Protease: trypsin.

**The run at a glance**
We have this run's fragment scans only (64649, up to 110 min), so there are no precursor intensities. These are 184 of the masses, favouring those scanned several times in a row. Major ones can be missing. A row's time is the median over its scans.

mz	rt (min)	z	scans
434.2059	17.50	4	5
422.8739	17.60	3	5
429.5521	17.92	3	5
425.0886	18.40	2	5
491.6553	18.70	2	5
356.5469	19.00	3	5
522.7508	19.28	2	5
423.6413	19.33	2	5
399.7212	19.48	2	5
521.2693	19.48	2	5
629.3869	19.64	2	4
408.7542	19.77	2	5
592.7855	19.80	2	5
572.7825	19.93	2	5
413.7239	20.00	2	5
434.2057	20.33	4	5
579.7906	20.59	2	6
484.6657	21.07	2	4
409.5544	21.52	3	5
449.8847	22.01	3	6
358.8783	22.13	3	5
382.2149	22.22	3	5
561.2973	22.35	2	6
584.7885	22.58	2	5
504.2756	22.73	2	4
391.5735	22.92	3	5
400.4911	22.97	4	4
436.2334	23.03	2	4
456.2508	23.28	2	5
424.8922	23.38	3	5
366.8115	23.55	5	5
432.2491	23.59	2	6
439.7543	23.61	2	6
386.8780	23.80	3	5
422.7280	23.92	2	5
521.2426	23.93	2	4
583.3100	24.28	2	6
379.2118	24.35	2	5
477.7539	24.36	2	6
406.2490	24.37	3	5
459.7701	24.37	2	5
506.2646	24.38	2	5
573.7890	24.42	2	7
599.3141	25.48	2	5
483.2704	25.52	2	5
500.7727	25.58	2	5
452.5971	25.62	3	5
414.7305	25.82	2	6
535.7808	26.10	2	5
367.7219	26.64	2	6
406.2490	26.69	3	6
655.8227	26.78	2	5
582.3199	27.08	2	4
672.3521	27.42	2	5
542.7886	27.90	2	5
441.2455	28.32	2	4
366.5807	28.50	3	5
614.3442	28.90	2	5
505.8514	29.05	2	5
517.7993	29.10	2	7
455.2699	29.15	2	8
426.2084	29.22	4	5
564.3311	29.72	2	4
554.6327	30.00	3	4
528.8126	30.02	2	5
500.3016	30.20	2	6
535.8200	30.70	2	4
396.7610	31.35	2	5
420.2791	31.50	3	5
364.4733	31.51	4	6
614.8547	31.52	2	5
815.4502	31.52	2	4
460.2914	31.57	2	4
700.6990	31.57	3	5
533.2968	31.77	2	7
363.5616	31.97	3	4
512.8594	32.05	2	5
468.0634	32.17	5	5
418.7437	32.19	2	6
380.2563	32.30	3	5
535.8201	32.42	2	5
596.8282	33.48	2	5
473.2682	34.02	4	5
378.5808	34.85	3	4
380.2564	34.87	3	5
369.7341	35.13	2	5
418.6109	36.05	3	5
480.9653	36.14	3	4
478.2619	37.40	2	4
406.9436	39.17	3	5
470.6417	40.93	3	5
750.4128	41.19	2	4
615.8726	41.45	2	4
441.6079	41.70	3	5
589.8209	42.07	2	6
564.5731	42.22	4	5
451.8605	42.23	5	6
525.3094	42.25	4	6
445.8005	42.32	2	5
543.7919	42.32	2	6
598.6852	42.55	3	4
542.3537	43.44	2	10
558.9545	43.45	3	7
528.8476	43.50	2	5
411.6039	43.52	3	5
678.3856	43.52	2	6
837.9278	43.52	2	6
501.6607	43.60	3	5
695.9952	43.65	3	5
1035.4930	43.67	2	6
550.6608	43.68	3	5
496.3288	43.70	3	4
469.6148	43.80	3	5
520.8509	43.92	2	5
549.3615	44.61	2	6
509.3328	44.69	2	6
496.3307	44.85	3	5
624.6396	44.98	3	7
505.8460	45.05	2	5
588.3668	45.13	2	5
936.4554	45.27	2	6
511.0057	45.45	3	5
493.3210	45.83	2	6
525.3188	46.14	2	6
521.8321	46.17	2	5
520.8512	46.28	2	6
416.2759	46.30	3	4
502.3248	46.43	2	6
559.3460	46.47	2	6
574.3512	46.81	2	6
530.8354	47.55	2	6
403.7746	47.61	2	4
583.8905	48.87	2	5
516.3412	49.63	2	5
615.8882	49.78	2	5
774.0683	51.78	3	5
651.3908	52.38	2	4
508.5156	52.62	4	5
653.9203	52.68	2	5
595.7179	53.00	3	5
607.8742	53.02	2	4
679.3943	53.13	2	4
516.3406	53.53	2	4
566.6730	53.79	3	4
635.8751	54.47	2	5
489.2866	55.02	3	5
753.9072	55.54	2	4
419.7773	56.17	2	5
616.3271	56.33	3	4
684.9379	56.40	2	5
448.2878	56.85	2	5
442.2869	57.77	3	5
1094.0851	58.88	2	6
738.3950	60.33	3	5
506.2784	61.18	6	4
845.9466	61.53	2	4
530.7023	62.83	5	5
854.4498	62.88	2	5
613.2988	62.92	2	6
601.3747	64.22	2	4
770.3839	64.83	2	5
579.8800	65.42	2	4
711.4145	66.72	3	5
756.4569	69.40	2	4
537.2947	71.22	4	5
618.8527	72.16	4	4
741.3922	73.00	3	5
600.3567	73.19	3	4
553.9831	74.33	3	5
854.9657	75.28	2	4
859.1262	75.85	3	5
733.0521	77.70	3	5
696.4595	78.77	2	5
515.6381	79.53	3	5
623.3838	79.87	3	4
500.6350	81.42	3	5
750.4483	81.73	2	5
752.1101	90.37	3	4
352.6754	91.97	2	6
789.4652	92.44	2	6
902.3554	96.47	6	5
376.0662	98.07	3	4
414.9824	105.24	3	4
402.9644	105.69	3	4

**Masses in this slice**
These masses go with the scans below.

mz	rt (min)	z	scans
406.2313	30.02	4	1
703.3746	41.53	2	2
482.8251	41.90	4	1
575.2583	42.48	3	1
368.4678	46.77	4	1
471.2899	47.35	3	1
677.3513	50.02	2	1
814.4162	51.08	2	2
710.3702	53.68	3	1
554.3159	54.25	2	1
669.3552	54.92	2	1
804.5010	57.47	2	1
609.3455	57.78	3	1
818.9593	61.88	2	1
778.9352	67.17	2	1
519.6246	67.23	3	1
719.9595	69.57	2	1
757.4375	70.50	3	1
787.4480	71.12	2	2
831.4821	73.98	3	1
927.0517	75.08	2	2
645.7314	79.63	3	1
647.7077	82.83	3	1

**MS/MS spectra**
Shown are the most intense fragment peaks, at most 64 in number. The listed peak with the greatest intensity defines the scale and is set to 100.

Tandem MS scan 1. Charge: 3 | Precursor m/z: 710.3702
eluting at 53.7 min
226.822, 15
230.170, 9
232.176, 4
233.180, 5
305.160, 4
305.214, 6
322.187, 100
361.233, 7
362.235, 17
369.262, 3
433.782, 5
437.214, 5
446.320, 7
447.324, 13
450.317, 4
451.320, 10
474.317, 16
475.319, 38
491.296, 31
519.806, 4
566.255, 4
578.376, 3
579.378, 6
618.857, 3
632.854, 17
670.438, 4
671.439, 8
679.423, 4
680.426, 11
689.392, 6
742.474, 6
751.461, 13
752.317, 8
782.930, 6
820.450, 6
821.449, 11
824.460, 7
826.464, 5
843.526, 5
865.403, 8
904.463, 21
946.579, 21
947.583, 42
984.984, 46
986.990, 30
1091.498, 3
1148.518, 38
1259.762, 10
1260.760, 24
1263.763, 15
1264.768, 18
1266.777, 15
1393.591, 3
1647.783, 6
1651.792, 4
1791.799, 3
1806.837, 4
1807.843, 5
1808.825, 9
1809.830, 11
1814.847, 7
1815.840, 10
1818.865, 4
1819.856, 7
Peptide: [+304.2071]-K[+304.2071]EDGPEIGEEDFR - near certain
Labelled peaks: 322.187 y2; 1148.518 y10; 491.296 b3++; 904.463 b11++; 632.854 b6++; 752.317 y6; 865.403 y7; 689.392 b7++; 305.214 tag ion; 437.214 y3; 433.782 b2++; 519.806 b4++; 566.255 y4; 305.160 y2-NH3; 1091.498 y9; 369.262 b1++

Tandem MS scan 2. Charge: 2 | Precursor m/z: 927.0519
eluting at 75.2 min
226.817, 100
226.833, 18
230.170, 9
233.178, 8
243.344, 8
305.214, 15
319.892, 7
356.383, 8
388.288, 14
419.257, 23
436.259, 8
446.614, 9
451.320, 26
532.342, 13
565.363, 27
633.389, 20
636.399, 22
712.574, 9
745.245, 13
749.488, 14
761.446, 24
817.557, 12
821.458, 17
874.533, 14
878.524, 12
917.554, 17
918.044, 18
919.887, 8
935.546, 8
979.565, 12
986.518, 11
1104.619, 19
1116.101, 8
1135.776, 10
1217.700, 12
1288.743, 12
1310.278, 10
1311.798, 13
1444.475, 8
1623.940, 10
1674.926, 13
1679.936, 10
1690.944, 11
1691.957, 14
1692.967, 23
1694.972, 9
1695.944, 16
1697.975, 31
Peptide: [+304.2071]-NITQLTELANK[+304.2071] - near certain
Labelled peaks: 565.363 y2; 451.320 y1; 761.446 b4; 419.257 b1; 636.399 y3; 633.389 b3; 1104.619 b7; 918.044 p-H2O++; 305.214 tag ion; 749.488 y4; 874.533 b5; 532.342 b2; 878.524 y5; 1288.743 b9; 1217.700 b8; 979.565 y6

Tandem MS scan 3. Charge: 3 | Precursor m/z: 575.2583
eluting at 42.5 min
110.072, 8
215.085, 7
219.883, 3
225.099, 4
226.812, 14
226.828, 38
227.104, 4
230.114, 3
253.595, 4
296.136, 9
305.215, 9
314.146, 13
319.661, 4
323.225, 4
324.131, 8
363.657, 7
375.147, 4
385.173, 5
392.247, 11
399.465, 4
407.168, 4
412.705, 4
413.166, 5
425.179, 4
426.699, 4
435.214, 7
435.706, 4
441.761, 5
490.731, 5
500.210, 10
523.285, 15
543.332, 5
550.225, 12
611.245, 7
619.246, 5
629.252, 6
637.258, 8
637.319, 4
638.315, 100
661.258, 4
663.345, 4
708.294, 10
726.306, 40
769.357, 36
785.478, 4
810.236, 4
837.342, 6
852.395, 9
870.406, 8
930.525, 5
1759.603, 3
Peptide: [+304.2071]-SMDMTQPEGEHSA - near certain
Labelled peaks: 638.315 b3; 726.306 y7; 769.357 b4; 523.285 b2; 314.146 y3; 550.225 internal PEGEH; 392.247 b1; 708.294 y7-H2O; 500.210 y5; 296.136 y3-H2O; 852.395 b5-H2O; 305.215 tag ion; 324.131 internal GEH; 110.072 immonium H; 637.258 internal PEGEHS; 870.406 b5; 363.657 y7++; 611.245 y6-H2O; 837.342 y8-NH3; 629.252 y6; 413.166 internal PEGE; 425.179 y4-H2O; 225.099 internal HS; 227.104 internal PE; 230.114 internal TQ

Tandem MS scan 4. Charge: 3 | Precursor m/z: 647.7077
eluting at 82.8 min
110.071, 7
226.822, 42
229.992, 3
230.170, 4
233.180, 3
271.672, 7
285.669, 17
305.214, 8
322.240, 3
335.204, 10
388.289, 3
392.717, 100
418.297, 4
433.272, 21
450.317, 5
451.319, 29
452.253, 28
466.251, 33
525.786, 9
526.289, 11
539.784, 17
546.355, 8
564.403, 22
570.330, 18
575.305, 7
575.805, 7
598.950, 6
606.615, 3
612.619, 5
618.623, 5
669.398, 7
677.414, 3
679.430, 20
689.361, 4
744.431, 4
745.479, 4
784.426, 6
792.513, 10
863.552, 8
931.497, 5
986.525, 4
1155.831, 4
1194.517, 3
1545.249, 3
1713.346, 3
Peptide: [+304.2071]-QHVDFFALDLK[+304.2071] - near certain
Labelled peaks: 392.717 b4++; 466.251 b5++; 451.319 y1; 564.403 y2; 433.272 b1; 679.430 y3; 570.330 b2; 285.669 b2++; 539.784 b6++; 792.513 y4; 335.204 b3++; 863.552 y5; 305.214 tag ion; 110.071 immonium H; 575.805 b7++ isotope; 575.305 b7++; 669.398 b3; 784.426 b4; 931.497 b5; 689.361 b9++

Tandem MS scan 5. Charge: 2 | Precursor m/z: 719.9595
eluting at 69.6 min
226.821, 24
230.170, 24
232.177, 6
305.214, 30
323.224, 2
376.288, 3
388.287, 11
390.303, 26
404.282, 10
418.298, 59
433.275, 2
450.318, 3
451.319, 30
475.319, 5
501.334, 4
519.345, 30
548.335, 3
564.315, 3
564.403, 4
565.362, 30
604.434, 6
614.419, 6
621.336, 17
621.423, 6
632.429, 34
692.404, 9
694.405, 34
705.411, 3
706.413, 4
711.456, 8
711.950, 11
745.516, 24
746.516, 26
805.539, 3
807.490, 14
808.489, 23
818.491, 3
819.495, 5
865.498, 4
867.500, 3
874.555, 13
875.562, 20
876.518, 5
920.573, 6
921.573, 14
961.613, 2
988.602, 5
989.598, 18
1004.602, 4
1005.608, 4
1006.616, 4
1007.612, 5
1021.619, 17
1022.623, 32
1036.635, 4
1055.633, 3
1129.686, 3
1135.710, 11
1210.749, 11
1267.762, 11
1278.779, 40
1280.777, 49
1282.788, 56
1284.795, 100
Peptide: [+304.2071]-ITLIENK[+304.2071] - near certain
Labelled peaks: 418.298 b1; 694.405 y3; 632.429 b3; 519.345 b2; 451.319 y1; 305.214 tag ion; 565.362 y2; 390.303 a1; 745.516 b4; 1021.619 y6; 807.490 y4; 874.555 b5; 614.419 b3-H2O; 604.434 a3; 920.573 y5; 1007.612 y6-NH3 3rd isotope; 988.602 b6; 1006.616 y6-NH3 2nd isotope; 501.334 b2-H2O; 1005.608 y6-NH3 isotope; 1004.602 y6-NH3; 548.335 y2-NH3

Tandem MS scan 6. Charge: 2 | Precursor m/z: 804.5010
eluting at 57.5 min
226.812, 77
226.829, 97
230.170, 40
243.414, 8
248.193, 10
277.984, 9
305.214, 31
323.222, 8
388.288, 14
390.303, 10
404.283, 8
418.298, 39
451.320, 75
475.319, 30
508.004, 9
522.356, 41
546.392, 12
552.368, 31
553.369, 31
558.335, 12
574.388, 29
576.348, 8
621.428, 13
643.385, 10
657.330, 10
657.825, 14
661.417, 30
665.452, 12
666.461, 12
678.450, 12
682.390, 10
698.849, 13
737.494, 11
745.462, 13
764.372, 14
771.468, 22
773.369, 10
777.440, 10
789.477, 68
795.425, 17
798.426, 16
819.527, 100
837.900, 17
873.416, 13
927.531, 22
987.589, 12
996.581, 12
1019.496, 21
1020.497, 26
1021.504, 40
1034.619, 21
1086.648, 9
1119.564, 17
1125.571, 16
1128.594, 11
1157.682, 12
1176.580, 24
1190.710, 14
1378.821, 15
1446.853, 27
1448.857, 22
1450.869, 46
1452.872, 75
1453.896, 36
Peptide: [+304.2071]-LGVSQPTVAK[+304.2071] - near certain
Labelled peaks: 819.527 y5; 451.320 y1; 789.477 b5; 522.356 y2; 418.298 b1; 305.214 tag ion; 661.417 b4; 475.319 b2; 574.388 b3; 771.468 b5-H2O; 1034.619 y7; 1190.710 y9; 621.428 y3; 546.392 a3; 987.589 b7; 558.335 y8-H2O++; 1157.682 b9; 390.303 a1; 1086.648 b8

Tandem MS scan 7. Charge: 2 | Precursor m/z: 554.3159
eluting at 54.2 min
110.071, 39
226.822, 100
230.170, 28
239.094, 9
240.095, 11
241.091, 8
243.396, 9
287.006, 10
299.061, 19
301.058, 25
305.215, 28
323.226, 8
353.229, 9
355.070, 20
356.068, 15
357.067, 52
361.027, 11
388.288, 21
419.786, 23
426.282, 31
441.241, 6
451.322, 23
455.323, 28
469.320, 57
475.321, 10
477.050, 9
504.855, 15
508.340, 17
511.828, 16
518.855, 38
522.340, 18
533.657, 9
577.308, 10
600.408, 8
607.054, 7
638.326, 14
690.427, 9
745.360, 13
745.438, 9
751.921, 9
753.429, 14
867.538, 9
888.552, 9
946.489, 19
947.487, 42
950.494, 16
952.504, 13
Peptide: unassigned

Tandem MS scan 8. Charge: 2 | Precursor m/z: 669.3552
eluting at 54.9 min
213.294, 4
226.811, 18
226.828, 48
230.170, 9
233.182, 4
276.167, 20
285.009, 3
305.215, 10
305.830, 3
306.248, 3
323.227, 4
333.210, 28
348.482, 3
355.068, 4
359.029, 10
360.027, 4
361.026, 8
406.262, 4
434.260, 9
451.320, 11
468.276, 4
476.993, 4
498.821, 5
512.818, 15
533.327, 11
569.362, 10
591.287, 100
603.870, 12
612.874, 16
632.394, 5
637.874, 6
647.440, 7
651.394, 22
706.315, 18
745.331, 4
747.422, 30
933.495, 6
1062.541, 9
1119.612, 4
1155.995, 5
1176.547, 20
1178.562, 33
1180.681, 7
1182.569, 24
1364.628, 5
Peptide: [+304.2071]-EVVDWETR - near certain
Labelled peaks: 591.287 y4; 747.422 b4; 276.167 y2; 706.315 y5; 533.327 b2; 305.215 tag ion; 1062.541 b6; 434.260 b1; 933.495 b5; 632.394 b3; 406.262 a1

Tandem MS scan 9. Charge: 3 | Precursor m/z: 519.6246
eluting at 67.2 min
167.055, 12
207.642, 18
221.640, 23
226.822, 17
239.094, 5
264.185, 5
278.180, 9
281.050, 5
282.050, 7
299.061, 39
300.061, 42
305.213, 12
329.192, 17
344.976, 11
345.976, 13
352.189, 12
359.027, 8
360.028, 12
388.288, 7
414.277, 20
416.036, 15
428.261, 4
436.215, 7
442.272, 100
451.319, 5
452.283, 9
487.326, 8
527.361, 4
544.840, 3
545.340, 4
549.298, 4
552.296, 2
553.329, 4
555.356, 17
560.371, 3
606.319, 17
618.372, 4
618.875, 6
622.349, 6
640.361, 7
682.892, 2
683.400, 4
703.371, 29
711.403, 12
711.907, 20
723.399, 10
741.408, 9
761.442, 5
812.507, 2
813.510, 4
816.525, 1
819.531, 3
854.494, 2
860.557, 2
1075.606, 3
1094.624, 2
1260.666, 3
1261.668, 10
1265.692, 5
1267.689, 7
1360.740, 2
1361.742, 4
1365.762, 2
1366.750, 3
Peptide: [+304.2071]-FTSTLPGISSSR - near certain
Labelled peaks: 703.371 y7; 606.319 y6; 305.213 tag ion; 352.189 y7++; 723.399 b4-H2O; 452.283 b1; 741.408 b4; 640.361 b3; 436.215 y4; 622.349 b3-H2O; 549.298 y5; 553.329 b2; 854.494 b5

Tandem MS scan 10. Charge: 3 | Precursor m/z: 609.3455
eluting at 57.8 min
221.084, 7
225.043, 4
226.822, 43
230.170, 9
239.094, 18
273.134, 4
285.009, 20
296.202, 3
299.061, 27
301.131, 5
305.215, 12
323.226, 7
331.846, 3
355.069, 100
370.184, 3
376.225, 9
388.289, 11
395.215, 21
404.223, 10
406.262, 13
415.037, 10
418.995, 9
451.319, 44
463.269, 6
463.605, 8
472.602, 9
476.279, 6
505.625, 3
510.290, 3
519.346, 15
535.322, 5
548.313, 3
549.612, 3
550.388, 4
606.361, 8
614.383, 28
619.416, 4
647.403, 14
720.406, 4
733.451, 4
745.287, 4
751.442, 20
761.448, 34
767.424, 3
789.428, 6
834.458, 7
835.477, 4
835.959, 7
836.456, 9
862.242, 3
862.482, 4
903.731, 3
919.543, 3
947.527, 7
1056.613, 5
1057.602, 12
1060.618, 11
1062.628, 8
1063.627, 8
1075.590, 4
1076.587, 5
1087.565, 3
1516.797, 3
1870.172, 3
Peptide: [+304.2071]-TLQNWQHYK[+304.2071] - near certain
Labelled peaks: 451.319 y1; 761.448 b4; 614.383 y2; 751.442 y3; 519.346 b2; 647.403 b3; 406.262 b1; 305.215 tag ion; 376.225 y3++; 947.527 b5; 1076.587 b6 isotope; 1075.590 b6; 733.451 a4

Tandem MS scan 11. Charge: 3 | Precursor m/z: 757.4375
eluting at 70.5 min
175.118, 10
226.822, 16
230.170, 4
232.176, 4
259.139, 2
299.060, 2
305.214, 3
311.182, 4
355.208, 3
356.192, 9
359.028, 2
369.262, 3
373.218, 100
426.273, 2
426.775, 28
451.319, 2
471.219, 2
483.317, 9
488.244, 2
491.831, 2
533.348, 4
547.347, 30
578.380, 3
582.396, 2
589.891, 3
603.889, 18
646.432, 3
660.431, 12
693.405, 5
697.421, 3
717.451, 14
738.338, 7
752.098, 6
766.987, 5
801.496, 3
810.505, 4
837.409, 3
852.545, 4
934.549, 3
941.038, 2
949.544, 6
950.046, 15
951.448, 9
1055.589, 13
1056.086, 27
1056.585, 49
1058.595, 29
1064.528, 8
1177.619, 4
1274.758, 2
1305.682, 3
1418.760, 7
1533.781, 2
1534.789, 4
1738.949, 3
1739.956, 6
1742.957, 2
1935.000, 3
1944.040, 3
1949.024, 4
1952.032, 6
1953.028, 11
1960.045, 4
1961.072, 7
Peptide: [+304.2071]-K[+304.2071]DIQLLNVSYDPTR - near certain
Labelled peaks: 373.218 y3; 547.347 b4++; 426.775 b2++; 603.889 b5++; 717.451 b7++; 660.431 b6++; 175.118 y1; 483.317 b3++; 951.448 y8; 356.192 y3-NH3; 1064.528 y9; 1418.760 y12; 738.338 y6; 949.544 b11++; 766.987 b8++; 1177.619 y10; 810.505 b9++; 852.545 b2; 1534.789 y13 isotope; 305.214 tag ion; 837.409 y7; 801.496 b9-H2O++; 1305.682 y11; 369.262 b1++; 355.208 y3-H2O; 941.038 b11-NH3++; 1533.781 y13; 259.139 y2-NH3; 471.219 y4-NH3; 488.244 y4

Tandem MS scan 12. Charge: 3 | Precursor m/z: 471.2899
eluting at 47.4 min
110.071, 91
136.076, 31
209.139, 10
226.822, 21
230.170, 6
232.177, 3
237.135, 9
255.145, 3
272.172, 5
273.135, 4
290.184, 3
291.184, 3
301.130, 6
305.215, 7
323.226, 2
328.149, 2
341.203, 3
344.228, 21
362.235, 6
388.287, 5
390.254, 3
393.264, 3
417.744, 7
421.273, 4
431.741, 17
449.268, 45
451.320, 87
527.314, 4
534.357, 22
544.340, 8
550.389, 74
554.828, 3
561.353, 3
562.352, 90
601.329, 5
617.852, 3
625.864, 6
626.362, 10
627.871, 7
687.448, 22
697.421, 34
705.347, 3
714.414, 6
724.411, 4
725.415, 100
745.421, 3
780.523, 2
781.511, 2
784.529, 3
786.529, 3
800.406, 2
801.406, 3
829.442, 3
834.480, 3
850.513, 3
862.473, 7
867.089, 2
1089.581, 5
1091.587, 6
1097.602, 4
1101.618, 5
Peptide: [+304.2071]-GSLYHVK[+304.2071] - near certain
Labelled peaks: 725.415 b4; 110.071 immonium H; 562.352 b3; 451.320 y1; 550.389 y2; 449.268 b2; 697.421 a4; 136.076 immonium Y; 534.357 a3; 687.448 y3; 344.228 y3++; 431.741 b5++; 209.139 internal HV-CO; 237.135 internal HV; 544.340 b3-H2O; 305.215 tag ion; 862.473 b5; 301.130 internal YH; 362.235 b1; 421.273 a2; 273.135 internal YH-CO; 834.480 a5; 850.513 y4

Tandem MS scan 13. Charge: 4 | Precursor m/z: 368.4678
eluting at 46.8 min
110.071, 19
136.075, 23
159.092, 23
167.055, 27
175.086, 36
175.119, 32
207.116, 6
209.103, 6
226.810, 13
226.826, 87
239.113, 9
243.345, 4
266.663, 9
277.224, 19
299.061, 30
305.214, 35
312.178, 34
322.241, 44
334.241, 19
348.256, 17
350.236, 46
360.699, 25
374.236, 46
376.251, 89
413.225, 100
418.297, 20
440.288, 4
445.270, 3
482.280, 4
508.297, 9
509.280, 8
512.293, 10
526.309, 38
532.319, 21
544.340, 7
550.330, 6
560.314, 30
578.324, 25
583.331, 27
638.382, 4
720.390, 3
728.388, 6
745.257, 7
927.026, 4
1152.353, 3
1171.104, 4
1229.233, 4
Peptide: [+304.2071]-LYGIHAVTHR - near certain
Labelled peaks: 413.225 y3; 305.214 tag ion; 312.178 y2; 175.119 y1; 583.331 y5; 360.699 y6++; 136.075 immonium Y; 418.297 b1; 110.071 immonium H; 512.293 y4; 207.116 y3++; 638.382 b3; 720.390 y6

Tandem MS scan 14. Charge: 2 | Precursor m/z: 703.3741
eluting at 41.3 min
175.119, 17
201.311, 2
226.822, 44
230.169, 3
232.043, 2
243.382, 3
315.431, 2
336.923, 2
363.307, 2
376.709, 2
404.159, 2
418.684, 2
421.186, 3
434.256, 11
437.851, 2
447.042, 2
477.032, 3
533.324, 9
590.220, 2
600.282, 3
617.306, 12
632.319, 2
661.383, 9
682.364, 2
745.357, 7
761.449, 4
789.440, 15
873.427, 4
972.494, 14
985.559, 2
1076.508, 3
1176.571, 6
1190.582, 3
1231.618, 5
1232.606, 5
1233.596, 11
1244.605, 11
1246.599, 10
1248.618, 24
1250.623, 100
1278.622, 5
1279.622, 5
Peptide: [+304.2071]-Q[+0.9840]VQQPVMDR - near certain
Labelled peaks: 175.119 y1; 789.440 b4; 972.494 y8; 617.306 y5; 434.256 b1; 533.324 b2; 661.383 b3; 745.357 y6; 1231.618 b8; 761.449 a4; 873.427 y7; 421.186 y3; 600.282 y5-NH3; 985.559 b6; 404.159 y3-NH3

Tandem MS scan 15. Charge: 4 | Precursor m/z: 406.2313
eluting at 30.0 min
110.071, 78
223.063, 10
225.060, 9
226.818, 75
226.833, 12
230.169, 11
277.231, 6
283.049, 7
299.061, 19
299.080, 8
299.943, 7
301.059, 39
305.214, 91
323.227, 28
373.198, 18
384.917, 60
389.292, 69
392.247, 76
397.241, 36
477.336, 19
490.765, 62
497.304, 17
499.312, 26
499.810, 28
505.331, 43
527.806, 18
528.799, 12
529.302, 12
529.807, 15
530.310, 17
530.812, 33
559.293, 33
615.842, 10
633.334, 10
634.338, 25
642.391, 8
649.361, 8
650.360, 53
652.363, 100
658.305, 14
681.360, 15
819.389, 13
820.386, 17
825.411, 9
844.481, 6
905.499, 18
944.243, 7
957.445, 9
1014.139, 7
Peptide: not identified

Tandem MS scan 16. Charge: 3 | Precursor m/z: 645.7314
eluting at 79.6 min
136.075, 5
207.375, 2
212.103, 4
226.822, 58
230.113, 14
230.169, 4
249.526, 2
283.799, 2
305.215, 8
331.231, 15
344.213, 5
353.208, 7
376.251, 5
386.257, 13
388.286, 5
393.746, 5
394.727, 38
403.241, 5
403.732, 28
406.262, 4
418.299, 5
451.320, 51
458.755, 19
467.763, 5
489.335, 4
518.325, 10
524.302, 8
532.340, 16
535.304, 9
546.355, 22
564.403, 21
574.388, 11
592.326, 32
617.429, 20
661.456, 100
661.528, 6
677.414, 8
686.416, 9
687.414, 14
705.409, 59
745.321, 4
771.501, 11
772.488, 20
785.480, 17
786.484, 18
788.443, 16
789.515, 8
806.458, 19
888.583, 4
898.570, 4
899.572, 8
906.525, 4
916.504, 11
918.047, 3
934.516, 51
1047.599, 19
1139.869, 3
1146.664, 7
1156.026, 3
Peptide: [+304.2071]-TEGLTQLVQPLK[+304.2071] - near certain
Labelled peaks: 661.456 y3; 705.409 b4; 451.320 y1; 934.516 b6; 592.326 b3; 564.403 y2; 772.488 y4-NH3; 806.458 b5; 1047.599 b7; 788.443 b5-H2O; 331.231 y3++; 230.113 internal TQ; 771.501 y4-H2O; 916.504 b6-H2O; 535.304 b2; 789.515 y4; 677.414 a4; 305.215 tag ion; 1146.664 b8; 406.262 b1; 212.103 internal TQ-H2O; 888.583 y5; 906.525 a6

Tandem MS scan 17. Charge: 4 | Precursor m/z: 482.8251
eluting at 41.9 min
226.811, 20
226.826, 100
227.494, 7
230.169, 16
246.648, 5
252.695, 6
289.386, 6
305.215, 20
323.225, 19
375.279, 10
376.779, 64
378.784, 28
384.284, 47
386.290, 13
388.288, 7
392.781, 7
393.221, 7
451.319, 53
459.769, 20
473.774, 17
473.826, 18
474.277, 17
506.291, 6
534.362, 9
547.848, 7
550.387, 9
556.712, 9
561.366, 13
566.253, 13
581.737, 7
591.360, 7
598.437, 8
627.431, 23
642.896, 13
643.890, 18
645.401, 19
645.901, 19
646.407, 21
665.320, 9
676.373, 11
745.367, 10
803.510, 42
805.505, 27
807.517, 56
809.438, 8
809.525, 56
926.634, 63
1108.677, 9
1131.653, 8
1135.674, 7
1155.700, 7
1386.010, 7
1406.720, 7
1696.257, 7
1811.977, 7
Peptide: not identified

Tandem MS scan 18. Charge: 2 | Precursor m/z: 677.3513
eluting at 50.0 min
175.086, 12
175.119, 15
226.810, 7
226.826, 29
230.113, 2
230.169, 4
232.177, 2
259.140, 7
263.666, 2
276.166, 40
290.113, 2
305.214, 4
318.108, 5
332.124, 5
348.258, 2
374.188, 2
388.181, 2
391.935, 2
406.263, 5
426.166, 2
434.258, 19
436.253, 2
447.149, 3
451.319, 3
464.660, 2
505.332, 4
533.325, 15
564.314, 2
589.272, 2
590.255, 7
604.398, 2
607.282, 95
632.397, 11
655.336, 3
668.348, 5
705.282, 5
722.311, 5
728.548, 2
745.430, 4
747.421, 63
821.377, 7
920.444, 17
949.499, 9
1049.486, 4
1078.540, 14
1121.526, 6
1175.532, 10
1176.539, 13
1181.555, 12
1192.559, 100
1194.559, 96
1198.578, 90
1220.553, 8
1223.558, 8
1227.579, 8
Relative to scan 8, the neutral mass is about 15.99 Da heavier. Recurring here: scan 8's b1, b2, b3, b4 and y2. Moved by the same mass: that scan's b5 to 949.499, b6 to 1078.540, y4 to 607.282, y5 to 722.311.
Peptide: [+304.2071]-EVVDW[+15.9949]ETR - very likely
Labelled peaks: 607.282 y4; 747.421 b4; 276.166 y2; 434.258 b1; 920.444 y7; 175.119 y1; 533.325 b2; 1078.540 b6; 632.397 b3; 949.499 b5; 821.377 y6; 590.255 y4-NH3; 259.140 y2-NH3; 722.311 y5; 318.108 internal DW[+15.9949]; 406.263 a1; 668.348 p-H2O++; 332.124 internal W[+15.9949]E; 705.282 y5-NH3; 305.214 tag ion; 505.332 a2; 447.149 internal DW[+15.9949]E; 604.398 a3; 290.113 internal DW[+15.9949]-CO; 388.181 y3-NH3; 589.272 y4-H2O

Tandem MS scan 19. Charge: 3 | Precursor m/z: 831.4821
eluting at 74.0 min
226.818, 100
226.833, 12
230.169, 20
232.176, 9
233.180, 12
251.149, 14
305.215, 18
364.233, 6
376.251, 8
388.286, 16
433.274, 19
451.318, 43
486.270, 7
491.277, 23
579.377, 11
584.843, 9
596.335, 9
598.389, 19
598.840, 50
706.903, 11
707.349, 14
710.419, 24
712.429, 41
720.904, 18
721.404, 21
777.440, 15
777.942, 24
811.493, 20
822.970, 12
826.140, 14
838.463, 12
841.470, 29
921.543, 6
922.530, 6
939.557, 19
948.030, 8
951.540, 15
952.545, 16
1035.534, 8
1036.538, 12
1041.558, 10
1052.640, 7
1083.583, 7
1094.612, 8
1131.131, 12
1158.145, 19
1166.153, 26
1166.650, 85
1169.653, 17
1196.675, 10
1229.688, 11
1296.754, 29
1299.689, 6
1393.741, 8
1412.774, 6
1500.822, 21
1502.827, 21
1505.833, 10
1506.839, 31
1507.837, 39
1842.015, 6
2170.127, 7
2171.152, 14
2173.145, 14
Peptide: [+304.2071]-ADSEGK[+304.2071]PFIQVNFK[+304.2071] - near certain
Labelled peaks: 598.840 b6++; 451.318 y1; 712.429 y3; 1296.754 y8; 841.470 b10++; 777.942 b9++ isotope; 491.277 b2; 721.404 b8++ isotope; 811.493 y4; 939.557 y5; 598.389 y2; 720.904 b8++; 305.215 tag ion; 777.440 b9++; 707.349 b4; 1196.675 b6; 948.030 b12++; 376.251 b1; 1052.640 y6; 486.270 internal PFIQ; 922.530 y5-NH3

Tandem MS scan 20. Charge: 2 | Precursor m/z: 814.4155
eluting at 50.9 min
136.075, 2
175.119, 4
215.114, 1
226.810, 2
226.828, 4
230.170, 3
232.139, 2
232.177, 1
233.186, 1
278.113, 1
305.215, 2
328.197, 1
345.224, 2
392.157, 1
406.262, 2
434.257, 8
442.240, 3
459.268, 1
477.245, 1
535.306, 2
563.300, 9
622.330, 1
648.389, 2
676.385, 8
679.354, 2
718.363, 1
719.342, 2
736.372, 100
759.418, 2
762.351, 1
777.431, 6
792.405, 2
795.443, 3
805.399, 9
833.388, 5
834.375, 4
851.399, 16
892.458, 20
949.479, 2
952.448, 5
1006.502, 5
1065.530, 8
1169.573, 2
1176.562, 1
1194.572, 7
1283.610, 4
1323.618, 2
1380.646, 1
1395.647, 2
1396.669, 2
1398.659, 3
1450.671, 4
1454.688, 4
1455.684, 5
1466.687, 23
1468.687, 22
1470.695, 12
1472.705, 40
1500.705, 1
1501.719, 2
Peptide: no confident match

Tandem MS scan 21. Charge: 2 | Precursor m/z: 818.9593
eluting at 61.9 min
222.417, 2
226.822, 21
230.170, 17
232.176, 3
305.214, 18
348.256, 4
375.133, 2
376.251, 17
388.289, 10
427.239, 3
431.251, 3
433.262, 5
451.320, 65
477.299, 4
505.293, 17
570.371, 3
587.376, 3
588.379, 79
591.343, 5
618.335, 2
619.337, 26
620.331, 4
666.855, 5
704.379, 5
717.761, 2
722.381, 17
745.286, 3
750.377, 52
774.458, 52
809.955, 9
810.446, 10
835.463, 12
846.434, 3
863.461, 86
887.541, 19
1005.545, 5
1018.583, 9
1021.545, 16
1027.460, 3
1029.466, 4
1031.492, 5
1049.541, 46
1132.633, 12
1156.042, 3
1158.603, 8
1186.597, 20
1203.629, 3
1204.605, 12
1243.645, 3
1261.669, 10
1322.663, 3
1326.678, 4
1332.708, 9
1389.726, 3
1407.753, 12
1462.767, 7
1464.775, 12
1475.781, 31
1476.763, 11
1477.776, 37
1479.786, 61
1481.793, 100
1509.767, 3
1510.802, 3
Peptide: [+304.2071]-AENMLWHK[+304.2071] - near certain
Labelled peaks: 863.461 b5; 588.379 y2; 451.320 y1; 750.377 b4; 774.458 y3; 1049.541 b6; 619.337 b3; 1186.597 b7; 887.541 y4; 305.214 tag ion; 376.251 b1; 722.381 a4; 505.293 b2; 1021.545 a6; 835.463 a5; 1132.633 y6; 810.446 p-NH3++; 1261.669 y7; 809.955 p-H2O++; 1018.583 y5; 1158.603 a7; 591.343 a3; 348.256 a1; 477.299 a2; 846.434 b5-NH3; 570.371 y2-H2O; 375.133 internal ENM

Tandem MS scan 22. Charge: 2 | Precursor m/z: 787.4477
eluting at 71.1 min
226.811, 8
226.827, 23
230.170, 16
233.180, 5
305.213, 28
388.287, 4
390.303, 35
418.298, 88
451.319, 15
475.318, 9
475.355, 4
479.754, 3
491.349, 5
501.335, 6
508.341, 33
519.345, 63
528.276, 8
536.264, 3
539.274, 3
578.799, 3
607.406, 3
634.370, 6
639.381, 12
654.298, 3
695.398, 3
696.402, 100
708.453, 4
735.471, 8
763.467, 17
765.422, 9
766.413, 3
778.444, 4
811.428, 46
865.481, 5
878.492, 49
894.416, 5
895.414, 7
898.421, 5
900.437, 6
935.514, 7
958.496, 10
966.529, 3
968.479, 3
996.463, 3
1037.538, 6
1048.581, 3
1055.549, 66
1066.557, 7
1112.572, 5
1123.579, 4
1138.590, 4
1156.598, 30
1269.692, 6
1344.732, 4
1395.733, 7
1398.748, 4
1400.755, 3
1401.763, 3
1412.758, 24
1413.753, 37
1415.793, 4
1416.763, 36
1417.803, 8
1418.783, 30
Peptide: [+304.2071]-ITPFN[+0.9840]GMGK[+304.2071] - near certain
Labelled peaks: 696.402 y4; 418.298 b1; 1055.549 y7; 519.345 b2; 878.492 b5; 811.428 y5; 390.303 a1; 508.341 y2; 1156.598 y8; 305.213 tag ion; 763.467 b4; 451.319 y1; 639.381 y3; 958.496 y6; 528.276 y7++; 735.471 a4; 935.514 b6; 1066.557 b7; 501.335 b2-H2O; 491.349 a2; 1123.579 b8; 1138.590 y8-H2O; 778.444 p-H2O++; 578.799 y8++; 479.754 y6++

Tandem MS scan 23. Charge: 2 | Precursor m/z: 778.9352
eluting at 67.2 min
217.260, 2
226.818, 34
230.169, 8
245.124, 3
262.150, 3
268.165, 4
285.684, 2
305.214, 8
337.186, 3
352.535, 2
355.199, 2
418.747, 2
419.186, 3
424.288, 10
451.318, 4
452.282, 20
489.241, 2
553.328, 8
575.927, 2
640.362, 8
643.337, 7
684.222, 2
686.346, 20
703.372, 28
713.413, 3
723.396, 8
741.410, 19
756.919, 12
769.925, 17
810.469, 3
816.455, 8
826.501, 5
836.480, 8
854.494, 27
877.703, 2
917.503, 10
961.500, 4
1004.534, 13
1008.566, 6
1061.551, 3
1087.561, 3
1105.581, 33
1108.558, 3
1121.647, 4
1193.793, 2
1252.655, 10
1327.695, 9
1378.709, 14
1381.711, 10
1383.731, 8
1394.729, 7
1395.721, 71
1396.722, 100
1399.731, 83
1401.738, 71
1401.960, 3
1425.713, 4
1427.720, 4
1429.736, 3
Same neutral mass as scan 9, at another charge and at about the same time. The peaks in common include scan 9's b1, b2, b3, b4, b5 and y7.
Peptide: [+304.2071]-FTSTLPGISSSR - near certain
Labelled peaks: 1105.581 y11; 703.372 y7; 854.494 b5; 452.282 b1; 686.346 y7-NH3; 741.410 b4; 769.925 p-H2O++; 1004.534 y10; 424.288 a1; 917.503 y9; 723.396 b4-H2O; 553.328 b2; 836.480 b5-H2O; 305.214 tag ion; 640.362 b3; 816.455 y8; 1008.566 b7; 826.501 a5; 268.165 internal LPG; 1121.647 b8; 245.124 y2-NH3; 713.413 a4; 262.150 y2; 419.186 y4-NH3; 1087.561 y11-H2O; 355.199 internal PGIS

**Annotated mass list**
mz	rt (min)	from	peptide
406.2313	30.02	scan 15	unknown
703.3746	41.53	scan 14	[+304.2071]-Q[+0.9840]VQQPVMDR
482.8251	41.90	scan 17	unknown
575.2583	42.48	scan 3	[+304.2071]-SMDMTQPEGEHSA
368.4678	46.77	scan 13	[+304.2071]-LYGIHAVTHR
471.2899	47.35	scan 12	[+304.2071]-GSLYHVK[+304.2071]
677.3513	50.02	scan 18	[+304.2071]-EVVDW[+15.9949]ETR
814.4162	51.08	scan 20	unknown
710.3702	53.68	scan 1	[+304.2071]-K[+304.2071]EDGPEIGEEDFR
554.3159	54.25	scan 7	unknown
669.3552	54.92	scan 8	[+304.2071]-EVVDWETR
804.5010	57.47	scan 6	[+304.2071]-LGVSQPTVAK[+304.2071]
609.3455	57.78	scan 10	[+304.2071]-TLQNWQHYK[+304.2071]
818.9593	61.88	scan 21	[+304.2071]-AENMLWHK[+304.2071]
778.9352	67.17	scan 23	[+304.2071]-FTSTLPGISSSR
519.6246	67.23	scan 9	[+304.2071]-FTSTLPGISSSR
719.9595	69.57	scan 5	[+304.2071]-ITLIENK[+304.2071]
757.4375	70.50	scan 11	[+304.2071]-K[+304.2071]DIQLLNVSYDPTR
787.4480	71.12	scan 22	[+304.2071]-ITPFN[+0.9840]GMGK[+304.2071]
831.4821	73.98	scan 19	[+304.2071]-ADSEGK[+304.2071]PFIQVNFK[+304.2071]
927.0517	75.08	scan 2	[+304.2071]-NITQLTELANK[+304.2071]
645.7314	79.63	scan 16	[+304.2071]-TEGLTQLVQPLK[+304.2071]
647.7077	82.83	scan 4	[+304.2071]-QHVDFFALDLK[+304.2071]